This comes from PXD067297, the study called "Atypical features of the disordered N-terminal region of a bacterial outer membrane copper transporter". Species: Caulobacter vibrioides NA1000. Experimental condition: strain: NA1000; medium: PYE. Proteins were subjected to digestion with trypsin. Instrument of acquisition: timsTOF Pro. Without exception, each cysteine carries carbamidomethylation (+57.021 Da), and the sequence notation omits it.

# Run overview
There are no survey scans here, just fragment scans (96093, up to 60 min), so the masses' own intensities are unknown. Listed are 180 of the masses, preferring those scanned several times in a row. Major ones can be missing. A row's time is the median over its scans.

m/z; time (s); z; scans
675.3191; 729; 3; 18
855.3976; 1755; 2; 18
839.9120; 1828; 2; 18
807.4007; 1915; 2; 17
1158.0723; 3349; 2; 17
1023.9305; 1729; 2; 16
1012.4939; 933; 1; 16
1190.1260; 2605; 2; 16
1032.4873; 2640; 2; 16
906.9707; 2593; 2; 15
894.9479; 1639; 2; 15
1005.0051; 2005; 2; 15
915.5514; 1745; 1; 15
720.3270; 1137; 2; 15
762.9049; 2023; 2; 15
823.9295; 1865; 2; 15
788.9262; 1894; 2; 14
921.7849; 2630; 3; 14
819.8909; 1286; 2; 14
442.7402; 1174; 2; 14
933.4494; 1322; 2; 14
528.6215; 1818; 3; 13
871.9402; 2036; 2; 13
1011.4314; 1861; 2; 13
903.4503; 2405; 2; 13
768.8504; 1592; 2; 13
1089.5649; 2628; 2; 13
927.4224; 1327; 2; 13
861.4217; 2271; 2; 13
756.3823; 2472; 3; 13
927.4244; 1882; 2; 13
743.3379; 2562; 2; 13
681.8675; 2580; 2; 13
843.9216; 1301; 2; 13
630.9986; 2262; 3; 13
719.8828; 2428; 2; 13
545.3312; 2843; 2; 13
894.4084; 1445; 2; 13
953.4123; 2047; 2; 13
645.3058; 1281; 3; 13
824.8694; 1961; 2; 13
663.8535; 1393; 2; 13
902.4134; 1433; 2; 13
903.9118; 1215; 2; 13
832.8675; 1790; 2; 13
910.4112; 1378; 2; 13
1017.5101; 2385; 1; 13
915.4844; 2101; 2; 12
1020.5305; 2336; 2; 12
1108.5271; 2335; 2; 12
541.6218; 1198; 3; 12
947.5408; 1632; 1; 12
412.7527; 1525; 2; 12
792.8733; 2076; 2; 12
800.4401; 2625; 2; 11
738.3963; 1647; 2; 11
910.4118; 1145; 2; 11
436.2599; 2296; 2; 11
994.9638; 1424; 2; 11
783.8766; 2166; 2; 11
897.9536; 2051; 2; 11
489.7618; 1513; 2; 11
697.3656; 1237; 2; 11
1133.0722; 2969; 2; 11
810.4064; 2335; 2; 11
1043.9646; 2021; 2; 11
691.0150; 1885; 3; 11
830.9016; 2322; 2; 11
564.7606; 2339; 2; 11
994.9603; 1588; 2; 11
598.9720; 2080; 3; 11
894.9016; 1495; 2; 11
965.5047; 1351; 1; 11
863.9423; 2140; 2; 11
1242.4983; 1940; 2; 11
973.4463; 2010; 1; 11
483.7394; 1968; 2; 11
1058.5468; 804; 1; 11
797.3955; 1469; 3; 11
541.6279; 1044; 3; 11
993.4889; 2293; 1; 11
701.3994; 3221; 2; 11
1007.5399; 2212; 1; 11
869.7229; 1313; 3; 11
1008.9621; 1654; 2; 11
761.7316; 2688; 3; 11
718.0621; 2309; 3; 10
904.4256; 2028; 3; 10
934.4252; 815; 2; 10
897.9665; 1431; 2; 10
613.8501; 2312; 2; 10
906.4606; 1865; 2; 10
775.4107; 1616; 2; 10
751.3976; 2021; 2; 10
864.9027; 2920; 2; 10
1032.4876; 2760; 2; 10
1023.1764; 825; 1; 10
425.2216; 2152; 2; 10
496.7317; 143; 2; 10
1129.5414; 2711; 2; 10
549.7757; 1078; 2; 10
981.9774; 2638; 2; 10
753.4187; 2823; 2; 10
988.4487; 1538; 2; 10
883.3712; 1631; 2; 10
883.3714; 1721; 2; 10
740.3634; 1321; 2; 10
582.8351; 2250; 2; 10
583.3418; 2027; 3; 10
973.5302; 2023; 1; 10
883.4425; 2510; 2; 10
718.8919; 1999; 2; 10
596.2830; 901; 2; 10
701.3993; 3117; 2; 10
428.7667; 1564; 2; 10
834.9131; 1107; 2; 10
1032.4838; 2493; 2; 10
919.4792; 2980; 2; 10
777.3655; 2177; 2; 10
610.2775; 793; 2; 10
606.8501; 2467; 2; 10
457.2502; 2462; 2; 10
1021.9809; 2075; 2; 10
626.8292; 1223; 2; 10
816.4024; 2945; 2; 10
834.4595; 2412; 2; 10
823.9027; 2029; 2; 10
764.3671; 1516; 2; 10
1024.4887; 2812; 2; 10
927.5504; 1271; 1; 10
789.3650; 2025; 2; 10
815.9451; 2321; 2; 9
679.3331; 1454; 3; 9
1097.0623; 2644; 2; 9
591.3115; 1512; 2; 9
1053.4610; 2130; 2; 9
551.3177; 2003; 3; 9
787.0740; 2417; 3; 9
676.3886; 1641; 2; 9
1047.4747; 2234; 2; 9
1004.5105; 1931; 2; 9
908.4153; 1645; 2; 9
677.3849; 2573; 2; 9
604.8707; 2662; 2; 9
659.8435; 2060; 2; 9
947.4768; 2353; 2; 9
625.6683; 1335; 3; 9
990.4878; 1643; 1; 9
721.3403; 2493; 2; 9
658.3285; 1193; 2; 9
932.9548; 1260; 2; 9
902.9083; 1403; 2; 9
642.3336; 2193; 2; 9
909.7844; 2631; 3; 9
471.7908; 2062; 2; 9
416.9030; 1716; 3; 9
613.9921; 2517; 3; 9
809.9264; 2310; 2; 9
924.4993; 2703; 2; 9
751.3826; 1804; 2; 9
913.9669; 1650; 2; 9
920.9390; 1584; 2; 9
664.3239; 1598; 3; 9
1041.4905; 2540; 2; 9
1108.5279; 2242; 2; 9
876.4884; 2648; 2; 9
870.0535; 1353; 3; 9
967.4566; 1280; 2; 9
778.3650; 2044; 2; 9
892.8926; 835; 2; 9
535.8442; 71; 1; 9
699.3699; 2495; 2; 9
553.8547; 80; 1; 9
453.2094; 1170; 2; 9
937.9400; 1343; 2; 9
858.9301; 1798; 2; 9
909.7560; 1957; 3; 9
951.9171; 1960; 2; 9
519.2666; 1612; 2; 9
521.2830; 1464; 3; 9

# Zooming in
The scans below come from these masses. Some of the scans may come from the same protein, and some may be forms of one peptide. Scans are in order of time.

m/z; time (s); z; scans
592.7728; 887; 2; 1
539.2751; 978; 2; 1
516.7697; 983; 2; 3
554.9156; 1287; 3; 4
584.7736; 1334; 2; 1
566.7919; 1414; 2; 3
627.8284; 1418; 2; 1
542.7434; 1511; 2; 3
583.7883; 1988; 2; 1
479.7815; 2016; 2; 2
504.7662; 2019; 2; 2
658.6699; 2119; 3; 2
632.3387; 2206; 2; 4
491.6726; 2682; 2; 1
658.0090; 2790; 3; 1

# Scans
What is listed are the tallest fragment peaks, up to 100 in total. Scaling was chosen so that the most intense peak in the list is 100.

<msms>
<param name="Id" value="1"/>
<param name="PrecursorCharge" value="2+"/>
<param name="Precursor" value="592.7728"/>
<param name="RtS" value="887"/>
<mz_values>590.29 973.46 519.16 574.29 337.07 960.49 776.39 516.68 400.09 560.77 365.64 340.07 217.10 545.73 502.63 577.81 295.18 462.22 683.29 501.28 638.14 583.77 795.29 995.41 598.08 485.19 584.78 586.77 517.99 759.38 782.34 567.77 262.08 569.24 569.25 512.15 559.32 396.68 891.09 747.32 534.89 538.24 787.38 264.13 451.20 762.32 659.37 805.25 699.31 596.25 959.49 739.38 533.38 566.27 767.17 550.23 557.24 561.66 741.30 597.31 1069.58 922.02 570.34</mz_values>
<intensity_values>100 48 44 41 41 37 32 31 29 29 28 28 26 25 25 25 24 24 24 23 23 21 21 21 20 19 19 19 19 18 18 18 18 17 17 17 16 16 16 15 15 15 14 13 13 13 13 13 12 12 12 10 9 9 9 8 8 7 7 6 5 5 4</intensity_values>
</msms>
Fragment matches: 462.22 [y8++], 560.77 [precursor-CH4SO++], 583.77 [precursor-H2O++], 590.29 [y5+], 776.39 [y7+]
Candidates:
#1 FGGM(ox)SVSEAQR (0.90)

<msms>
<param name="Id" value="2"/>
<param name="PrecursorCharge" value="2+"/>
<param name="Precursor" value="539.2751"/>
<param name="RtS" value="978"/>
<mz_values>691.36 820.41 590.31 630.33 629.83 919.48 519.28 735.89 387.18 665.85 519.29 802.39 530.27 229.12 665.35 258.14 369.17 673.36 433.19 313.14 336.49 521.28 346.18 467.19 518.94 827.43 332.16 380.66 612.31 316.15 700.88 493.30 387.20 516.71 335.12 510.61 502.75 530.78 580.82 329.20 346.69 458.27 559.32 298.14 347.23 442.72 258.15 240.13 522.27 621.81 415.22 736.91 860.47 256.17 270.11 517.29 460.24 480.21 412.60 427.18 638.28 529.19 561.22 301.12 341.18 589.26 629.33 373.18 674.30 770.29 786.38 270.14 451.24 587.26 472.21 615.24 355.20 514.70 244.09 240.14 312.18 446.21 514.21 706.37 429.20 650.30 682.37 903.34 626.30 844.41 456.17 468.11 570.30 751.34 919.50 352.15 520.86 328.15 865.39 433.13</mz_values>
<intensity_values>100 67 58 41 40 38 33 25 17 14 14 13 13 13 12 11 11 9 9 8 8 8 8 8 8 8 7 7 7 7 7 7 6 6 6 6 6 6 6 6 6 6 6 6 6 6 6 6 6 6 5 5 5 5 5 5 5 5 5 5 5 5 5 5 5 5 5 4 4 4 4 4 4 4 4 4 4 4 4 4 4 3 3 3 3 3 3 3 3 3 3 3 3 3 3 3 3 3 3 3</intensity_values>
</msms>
Fragment matches: 229.12 [internal VE], 240.14 [b3-H2O+], 244.09 [internal AGD], 258.14 [b3+], 298.14 [internal SVE-H2O], 316.15 [internal SVE], 346.18 [y7++], 347.23 [y3+], 369.17 [b4-H2O+], 387.18 [b4+], 460.24 [y9++], 519.28 [y5+], 530.27 [precursor-H2O++], 590.31 [y6+], 673.36 [y7-H2O+], 691.36 [y7+], 802.39 [y8-H2O+], 820.41 [y8+], 844.41 [b9+], 919.48 [y9+]
Candidates:
#1 ASVETAGDLSK (0.99)

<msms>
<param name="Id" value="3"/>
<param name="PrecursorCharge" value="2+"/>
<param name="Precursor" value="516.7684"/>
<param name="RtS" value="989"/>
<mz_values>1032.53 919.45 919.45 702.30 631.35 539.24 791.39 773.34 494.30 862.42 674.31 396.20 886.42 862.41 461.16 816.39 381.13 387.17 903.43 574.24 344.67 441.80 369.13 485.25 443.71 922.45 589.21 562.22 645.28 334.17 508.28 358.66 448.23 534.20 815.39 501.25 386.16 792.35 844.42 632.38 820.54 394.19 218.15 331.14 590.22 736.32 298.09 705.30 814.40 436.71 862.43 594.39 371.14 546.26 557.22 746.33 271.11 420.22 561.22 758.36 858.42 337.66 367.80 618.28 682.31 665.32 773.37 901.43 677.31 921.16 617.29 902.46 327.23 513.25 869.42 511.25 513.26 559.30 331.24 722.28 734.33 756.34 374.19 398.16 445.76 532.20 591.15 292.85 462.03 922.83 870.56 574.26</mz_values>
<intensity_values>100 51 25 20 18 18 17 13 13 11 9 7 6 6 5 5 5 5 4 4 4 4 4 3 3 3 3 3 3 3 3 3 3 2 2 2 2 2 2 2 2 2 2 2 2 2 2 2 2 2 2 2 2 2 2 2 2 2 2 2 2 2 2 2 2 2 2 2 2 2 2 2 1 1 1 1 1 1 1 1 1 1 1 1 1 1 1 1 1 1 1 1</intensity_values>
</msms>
Fragment matches: 218.15 [y2+], 331.24 [y3+], 369.13 [internal ACH], 396.20 [y6++], 443.71 [b8++], 461.16 [internal CHY], 485.25 [internal HYLA], 494.30 [y4+], 511.25 [a5+], 532.20 [internal ACHY], 539.24 [b5+], 574.24 [internal CHYL], 631.35 [y5+], 674.31 [a6+], 702.30 [b6+], 791.39 [y6+], 815.39 [b7+], 862.42 [y7+], 886.42 [b8+], 919.45 [y8+], 1032.53 [precursor+]
Candidates:
#1 LGACHYLAK (0.99)

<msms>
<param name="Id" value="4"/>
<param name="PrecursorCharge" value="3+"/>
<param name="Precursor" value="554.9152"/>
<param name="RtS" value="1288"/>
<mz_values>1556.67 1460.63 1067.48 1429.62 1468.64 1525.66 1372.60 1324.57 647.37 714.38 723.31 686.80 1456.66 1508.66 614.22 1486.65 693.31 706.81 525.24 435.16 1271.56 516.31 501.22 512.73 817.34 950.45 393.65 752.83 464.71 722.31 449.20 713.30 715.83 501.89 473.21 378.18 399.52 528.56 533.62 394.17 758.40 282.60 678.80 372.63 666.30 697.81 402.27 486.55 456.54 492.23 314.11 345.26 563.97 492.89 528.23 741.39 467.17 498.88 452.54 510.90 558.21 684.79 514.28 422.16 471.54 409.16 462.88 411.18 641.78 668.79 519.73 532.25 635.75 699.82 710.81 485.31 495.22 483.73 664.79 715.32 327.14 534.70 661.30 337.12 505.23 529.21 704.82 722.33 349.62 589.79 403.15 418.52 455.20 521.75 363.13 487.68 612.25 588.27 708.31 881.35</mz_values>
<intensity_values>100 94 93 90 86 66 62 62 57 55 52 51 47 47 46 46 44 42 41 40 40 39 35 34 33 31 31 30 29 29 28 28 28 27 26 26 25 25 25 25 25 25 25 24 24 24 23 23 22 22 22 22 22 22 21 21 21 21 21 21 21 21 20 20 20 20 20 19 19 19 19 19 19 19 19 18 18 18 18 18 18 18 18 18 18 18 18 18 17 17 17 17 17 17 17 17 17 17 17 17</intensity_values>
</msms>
Fragment matches: -
Candidates: none found

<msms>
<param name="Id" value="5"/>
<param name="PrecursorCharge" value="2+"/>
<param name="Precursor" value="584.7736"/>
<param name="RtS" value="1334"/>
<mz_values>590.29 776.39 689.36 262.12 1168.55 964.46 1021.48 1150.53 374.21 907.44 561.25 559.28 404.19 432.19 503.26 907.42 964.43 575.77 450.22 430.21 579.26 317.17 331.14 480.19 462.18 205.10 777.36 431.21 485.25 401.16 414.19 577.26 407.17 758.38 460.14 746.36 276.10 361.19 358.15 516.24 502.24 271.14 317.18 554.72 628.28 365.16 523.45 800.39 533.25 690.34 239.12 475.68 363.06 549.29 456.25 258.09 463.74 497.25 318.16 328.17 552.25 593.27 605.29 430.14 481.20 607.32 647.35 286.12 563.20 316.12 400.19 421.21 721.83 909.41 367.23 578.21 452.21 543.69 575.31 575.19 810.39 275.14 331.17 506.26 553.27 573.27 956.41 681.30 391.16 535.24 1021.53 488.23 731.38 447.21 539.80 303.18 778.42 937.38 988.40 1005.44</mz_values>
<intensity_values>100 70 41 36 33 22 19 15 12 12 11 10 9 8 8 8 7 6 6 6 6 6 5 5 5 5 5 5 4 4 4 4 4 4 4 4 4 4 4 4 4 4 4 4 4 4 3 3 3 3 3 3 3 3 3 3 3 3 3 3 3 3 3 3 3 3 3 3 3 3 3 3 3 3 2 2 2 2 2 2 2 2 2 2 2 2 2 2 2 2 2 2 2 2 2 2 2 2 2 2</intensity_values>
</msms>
Fragment matches: 205.10 [b2+], 258.09 [internal GMS-H2O], 262.12 [b3+], 276.10 [internal GMS], 303.18 [y2+], 374.21 [y3+], 462.18 [b5-H2O+], 480.19 [b5+], 485.25 [y4-H2O+], 502.24 [y10-H2O++], 503.26 [y4+], 561.25 [b6-H2O+], 573.27 [y5-NH3+], 575.77 [precursor-H2O++], 579.26 [b6+], 590.29 [y5+], 689.36 [y6+], 758.38 [y7-H2O+], 776.39 [y7+], 907.44 [y8+], 964.46 [y9+], 1021.48 [y10+], 1168.55 [precursor+]
Candidates:
#1 FGGMSVSEAQR (0.99)

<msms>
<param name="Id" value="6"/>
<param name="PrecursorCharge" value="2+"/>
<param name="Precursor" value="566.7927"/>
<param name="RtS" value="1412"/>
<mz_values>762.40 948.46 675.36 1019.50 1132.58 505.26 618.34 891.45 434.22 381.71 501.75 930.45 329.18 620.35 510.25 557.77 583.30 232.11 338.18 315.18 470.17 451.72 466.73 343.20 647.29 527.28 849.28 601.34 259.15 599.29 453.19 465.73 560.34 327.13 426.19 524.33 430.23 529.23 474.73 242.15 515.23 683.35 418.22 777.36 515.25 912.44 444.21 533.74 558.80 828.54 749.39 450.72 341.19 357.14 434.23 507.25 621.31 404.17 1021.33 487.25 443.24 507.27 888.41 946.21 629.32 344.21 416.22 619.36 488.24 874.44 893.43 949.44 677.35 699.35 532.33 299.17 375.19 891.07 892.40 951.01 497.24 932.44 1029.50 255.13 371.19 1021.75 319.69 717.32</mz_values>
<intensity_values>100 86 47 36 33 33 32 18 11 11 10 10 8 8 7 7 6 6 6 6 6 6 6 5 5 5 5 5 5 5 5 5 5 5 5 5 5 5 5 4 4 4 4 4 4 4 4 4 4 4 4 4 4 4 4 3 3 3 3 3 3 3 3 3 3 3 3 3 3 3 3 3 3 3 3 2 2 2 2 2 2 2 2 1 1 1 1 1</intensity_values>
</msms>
Fragment matches: 242.15 [b3+], 329.18 [internal SGLA], 338.18 [y6++], 343.20 [a4+], 371.19 [b4+], 381.71 [y7++], 434.22 [y3+], 465.73 [y9-H2O++], 474.73 [y9++], 487.25 [y4-H2O+], 488.24 [y4-NH3+], 497.24 [b6-H2O+], 501.75 [y10-NH3++], 505.26 [y4+], 510.25 [y10++], 515.25 [b6+], 618.34 [y5+], 675.36 [y6+], 762.40 [y7+], 891.45 [y8+], 930.45 [y9-H2O+], 948.46 [y9+], 1019.50 [y10+], 1132.58 [precursor+]
Candidates:
#1 LAGESGLACVR (0.99)

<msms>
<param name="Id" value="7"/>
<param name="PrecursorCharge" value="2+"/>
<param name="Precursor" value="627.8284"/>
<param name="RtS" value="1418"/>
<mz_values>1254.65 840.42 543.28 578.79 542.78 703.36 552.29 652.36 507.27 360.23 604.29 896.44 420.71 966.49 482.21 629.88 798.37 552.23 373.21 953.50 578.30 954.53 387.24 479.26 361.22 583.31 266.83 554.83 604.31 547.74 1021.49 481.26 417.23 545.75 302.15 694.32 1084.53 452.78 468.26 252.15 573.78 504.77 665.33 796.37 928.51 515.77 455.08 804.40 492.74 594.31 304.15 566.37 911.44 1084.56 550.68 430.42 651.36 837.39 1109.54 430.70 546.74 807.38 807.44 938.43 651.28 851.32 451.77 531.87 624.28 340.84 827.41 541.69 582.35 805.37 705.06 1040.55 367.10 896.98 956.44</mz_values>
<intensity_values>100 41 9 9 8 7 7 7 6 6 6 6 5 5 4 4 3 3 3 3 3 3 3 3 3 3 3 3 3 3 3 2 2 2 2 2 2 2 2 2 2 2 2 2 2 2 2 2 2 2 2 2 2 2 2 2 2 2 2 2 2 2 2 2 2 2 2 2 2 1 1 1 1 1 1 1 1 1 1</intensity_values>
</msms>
Fragment matches: 302.15 [b3+], 360.23 [y4+], 420.71 [y8++], 468.26 [y9-H2O++], 479.26 [internal IHVE], 481.26 [internal MIHV], 542.78 [y10++], 543.28 [y10++ iso1], 552.29 [b5+], 578.30 [y11++], 604.29 [y6+], 651.36 [b6+], 703.36 [y7+], 840.42 [y8+], 953.50 [y9+], 966.49 [b9+], 1084.56 [y10+], 1254.65 [precursor+]
Candidates:
#1 VAMIHVEDAAAK (0.99)

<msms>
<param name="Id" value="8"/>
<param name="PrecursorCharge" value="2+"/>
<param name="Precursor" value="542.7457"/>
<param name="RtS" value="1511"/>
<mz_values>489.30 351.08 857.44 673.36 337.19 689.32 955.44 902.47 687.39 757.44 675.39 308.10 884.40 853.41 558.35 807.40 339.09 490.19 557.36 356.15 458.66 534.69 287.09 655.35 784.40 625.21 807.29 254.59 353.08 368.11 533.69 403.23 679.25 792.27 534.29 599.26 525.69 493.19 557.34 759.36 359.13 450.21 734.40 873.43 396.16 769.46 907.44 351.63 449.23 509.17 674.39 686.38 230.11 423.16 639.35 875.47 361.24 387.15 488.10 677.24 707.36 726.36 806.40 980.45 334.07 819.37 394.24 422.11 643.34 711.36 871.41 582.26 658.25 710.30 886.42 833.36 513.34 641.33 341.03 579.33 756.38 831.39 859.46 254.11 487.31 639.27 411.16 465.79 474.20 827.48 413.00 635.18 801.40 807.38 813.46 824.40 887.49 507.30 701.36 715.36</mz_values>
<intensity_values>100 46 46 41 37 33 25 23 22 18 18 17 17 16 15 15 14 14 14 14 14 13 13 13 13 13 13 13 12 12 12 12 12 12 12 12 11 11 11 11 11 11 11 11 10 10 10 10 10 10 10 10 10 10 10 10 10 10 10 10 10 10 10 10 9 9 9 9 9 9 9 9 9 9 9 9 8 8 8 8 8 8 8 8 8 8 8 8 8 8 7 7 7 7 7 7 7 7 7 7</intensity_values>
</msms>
Fragment matches: -
Candidates: not identified

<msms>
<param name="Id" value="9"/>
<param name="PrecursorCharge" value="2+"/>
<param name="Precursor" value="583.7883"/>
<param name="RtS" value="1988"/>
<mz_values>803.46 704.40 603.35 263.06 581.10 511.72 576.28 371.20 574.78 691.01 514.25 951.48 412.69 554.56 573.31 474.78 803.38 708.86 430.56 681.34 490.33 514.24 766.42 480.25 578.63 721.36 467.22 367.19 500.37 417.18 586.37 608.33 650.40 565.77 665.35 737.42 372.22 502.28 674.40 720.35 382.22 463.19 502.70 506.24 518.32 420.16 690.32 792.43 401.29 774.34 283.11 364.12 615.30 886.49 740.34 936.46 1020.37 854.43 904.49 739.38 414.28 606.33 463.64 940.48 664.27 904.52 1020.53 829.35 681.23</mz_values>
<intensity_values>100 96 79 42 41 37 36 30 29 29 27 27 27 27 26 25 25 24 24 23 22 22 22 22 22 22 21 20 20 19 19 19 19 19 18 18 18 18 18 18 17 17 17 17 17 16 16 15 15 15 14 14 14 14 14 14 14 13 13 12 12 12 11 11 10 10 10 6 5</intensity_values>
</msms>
Fragment matches: 263.06 [b2+], 364.12 [b3+], 463.19 [b4+], 574.78 [precursor-H2O++], 603.35 [y5+], 704.40 [y6+], 774.34 [b7-H2O+], 803.46 [y7+], 886.49 [y8-H2O+], 904.52 [y8+]
Candidates:
#1 M(ox)DTVTDLSLR (0.90)

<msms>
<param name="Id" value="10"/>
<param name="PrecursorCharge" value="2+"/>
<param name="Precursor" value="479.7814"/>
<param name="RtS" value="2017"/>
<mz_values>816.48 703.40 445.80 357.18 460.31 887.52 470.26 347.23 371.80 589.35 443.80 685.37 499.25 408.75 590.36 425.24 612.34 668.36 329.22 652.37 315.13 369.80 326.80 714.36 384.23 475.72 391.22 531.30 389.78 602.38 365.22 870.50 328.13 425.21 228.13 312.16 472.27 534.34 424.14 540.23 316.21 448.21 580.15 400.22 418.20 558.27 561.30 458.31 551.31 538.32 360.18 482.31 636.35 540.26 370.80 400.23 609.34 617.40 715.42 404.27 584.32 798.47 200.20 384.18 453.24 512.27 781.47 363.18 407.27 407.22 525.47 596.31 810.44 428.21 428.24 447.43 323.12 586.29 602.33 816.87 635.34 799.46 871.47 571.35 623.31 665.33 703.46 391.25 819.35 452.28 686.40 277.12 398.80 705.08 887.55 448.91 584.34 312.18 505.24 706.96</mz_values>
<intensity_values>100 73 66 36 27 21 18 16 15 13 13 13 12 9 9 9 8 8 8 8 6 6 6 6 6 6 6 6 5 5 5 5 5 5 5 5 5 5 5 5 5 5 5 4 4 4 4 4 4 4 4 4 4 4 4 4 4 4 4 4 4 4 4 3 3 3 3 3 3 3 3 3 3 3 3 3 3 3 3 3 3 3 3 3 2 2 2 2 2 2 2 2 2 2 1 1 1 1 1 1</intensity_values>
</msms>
Fragment matches: 329.22 [y3-H2O+], 347.23 [y3+], 357.18 [internal LNE], 400.23 [y7-NH3++], 408.75 [y7++], 428.21 [internal ALNE], 460.31 [y4+], 470.26 [internal LNEL], 499.25 [b5+], 571.35 [y5-H2O+], 584.34 [a6+], 589.35 [y5+], 612.34 [b6+], 703.40 [y6+], 798.47 [y7-H2O+], 799.46 [y7-NH3+], 816.48 [y7+], 870.50 [y8-NH3+], 887.52 [y8+]
Candidates:
#1 AALNELLSK (0.99)

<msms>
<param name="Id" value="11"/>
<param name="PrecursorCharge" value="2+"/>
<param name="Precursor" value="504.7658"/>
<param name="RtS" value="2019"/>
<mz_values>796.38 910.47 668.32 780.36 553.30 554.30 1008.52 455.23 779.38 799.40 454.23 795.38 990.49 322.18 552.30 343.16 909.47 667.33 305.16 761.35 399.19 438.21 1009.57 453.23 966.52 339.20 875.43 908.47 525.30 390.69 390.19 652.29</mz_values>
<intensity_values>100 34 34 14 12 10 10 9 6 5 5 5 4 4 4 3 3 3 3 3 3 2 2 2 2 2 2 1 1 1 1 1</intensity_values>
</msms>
Fragment matches: -
Candidates: no confident match

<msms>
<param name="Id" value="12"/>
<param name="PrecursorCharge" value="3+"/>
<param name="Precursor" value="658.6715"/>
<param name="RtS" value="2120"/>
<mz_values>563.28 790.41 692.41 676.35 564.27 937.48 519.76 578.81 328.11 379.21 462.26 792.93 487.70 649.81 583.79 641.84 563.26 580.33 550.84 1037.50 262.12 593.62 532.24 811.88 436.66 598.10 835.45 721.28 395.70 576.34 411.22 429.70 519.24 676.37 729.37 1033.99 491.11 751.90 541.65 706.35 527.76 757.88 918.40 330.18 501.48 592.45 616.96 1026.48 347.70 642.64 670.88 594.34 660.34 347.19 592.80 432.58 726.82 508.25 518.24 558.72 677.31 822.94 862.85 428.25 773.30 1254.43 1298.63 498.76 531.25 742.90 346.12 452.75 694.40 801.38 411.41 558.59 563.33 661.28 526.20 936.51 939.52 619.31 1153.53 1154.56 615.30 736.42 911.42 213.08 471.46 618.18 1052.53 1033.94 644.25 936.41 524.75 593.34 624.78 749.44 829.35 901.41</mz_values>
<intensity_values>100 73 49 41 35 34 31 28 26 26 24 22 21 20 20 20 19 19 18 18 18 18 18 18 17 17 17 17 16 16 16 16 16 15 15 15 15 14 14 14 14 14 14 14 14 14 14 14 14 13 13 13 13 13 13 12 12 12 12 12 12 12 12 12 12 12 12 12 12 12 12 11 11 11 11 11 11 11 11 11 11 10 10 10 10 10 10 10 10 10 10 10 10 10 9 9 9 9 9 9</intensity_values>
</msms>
Fragment matches: 328.11 [internal ETD-H2O], 330.18 [y3-NH3+], 346.12 [internal ETD], 379.21 [b3+], 395.70 [y7++], 411.22 [b7++], 452.75 [b8-H2O++], 518.24 [y9-NH3++], 563.28 [y5+], 583.79 [b10-H2O++], 592.80 [b10++], 593.34 [b5+], 649.81 [b11++], 676.35 [y6+], 692.41 [b6+], 706.35 [b12++], 790.41 [y7+], 937.48 [y8+], 1153.53 [y10+], 1298.63 [b11+]
Candidates:
#1 IHQTLVETDFNISETAR (0.99)

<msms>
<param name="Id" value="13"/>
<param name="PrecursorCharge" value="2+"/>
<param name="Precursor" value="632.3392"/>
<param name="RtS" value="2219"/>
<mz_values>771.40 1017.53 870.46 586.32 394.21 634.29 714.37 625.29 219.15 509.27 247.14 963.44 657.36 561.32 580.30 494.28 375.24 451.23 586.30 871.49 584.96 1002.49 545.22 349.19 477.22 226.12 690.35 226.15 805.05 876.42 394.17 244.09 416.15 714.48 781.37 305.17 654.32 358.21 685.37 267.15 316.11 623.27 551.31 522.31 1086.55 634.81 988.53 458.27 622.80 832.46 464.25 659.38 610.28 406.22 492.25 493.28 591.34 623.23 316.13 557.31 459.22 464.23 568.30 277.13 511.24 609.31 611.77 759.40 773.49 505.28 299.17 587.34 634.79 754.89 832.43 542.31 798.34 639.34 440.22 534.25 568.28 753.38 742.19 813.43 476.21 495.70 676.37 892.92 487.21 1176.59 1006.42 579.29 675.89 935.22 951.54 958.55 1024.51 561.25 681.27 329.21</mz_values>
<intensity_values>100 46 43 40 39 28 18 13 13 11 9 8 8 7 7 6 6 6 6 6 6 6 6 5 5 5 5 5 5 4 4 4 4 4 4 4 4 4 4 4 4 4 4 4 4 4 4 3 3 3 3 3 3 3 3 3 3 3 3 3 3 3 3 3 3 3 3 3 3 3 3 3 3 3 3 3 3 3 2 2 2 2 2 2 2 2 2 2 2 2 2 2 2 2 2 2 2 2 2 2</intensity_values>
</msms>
Fragment matches: 219.15 [a2+], 226.12 [internal GAP], 247.14 [b2+], 394.21 [b3+], 451.23 [internal FFVG], 493.28 [b4+], 509.27 [y11++], 568.30 [y6-H2O+], 586.32 [y6+], 639.34 [y7-H2O+], 657.36 [y7+], 714.37 [y8+], 753.38 [y9-H2O+], 771.40 [y9+], 832.43 [b9+], 870.46 [y10+], 988.53 [b11+], 1017.53 [y11+]
Candidates:
#1 VFFVGGAPGVGEK (0.99)

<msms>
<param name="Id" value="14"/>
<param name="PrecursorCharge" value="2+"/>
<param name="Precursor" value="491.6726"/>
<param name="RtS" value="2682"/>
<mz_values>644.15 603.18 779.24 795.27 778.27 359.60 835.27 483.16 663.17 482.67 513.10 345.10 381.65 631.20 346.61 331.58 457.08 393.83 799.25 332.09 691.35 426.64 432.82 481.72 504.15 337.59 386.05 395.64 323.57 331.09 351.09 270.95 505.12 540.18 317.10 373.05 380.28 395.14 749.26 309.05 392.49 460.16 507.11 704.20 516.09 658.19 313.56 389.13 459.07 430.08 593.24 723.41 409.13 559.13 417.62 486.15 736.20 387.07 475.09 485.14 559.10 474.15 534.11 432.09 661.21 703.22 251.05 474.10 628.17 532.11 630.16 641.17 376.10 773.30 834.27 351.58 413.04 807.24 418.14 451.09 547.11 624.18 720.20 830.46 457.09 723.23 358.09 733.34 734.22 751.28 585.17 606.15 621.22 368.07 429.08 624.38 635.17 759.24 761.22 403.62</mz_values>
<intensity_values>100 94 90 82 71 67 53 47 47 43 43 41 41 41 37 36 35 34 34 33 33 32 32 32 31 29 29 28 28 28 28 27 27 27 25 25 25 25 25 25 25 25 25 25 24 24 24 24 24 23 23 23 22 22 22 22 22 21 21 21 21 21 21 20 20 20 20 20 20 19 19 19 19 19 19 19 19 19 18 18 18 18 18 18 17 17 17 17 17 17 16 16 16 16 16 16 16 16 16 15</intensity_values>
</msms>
Fragment matches: -
Candidates: unidentified

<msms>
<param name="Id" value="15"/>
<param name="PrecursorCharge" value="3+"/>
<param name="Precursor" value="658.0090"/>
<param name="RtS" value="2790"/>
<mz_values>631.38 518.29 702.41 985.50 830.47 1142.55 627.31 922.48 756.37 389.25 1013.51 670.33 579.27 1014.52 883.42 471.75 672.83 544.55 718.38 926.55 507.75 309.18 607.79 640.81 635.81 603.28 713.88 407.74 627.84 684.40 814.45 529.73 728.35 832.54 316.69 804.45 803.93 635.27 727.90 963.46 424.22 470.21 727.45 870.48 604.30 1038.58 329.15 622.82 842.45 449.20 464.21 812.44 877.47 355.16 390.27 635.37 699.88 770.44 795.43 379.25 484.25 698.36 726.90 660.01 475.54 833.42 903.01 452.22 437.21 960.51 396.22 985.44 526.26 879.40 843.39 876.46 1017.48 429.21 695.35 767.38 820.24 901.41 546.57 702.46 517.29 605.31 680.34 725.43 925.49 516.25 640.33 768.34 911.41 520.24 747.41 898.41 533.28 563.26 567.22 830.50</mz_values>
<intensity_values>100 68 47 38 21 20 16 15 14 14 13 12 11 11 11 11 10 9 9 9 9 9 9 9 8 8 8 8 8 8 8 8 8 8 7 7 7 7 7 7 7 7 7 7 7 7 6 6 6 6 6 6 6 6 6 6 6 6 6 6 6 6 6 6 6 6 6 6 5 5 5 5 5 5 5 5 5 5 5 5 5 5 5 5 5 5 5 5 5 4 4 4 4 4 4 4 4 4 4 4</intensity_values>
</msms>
Fragment matches: 329.15 [internal EQA], 389.25 [y3+], 437.21 [internal EVAH], 449.20 [b4+], 471.75 [y8-NH3++], 518.29 [y4+], 520.24 [b5+], 631.38 [y5+], 635.81 [b12++], 684.40 [y6-H2O+], 702.41 [y6+], 718.38 [y13-NH3++], 726.90 [y13++], 756.37 [b7+], 830.47 [y7+], 843.39 [b8+], 876.46 [y16++], 1013.51 [b10+], 1142.55 [b11+]
Candidates:
#1 GYEVAHVSGLEQALETLR (0.99)

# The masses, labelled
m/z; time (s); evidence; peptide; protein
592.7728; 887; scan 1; FGGM(ox)SVSEAQR; Transposase (A0A0H3CAT5)
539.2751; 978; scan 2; ASVETAGDLSK; CCNA_01221
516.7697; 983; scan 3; LGACHYLAK; Two-component response regulator protein (A0A0H3C8Y0)
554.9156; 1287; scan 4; not assigned; -
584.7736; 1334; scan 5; FGGMSVSEAQR; Transposase (A0A0H3CAT5)
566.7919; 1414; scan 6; LAGESGLACVR; Two-component response regulator protein (A0A0H3C8Y0)
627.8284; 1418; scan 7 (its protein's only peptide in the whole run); VAMIHVEDAAAK; cerR (rests on one peptide)
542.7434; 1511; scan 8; not assigned; -
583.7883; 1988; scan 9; M(ox)DTVTDLSLR; CCNA_01221
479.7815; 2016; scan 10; AALNELLSK; Transposase (A0A0H3CAT5)
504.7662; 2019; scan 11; not assigned; -
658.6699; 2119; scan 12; IHQTLVETDFNISETAR; Two-component response regulator protein (A0A0H3C8Y0)
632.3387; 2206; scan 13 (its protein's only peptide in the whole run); VFFVGGAPGVGEK; hfsJ (rests on one peptide)
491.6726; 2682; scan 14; not assigned; -
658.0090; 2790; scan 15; GYEVAHVSGLEQALETLR; Two-component response regulator protein (A0A0H3C8Y0)

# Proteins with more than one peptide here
- Scans 1, 5 and 10: 2 peptides of Transposase (CCNA_00548, A0A0H3CAT5). These scans cover residues 45-55 and 78-86 of its 88 residues.
- Scans 2 and 9: 2 peptides of Probable acyl carrier protein CCNA_01221 (CCNA_01221, A0A0H3C7L7). These scans cover residues 4-13 and 67-77 of its 86 residues.
- Scans 3, 6, 12 and 15: 4 peptides of Two-component response regulator protein (CCNA_01845, A0A0H3C8Y0). These scans cover residues 28-45, 58-68, 97-105 and 142-158 of its 177 residues.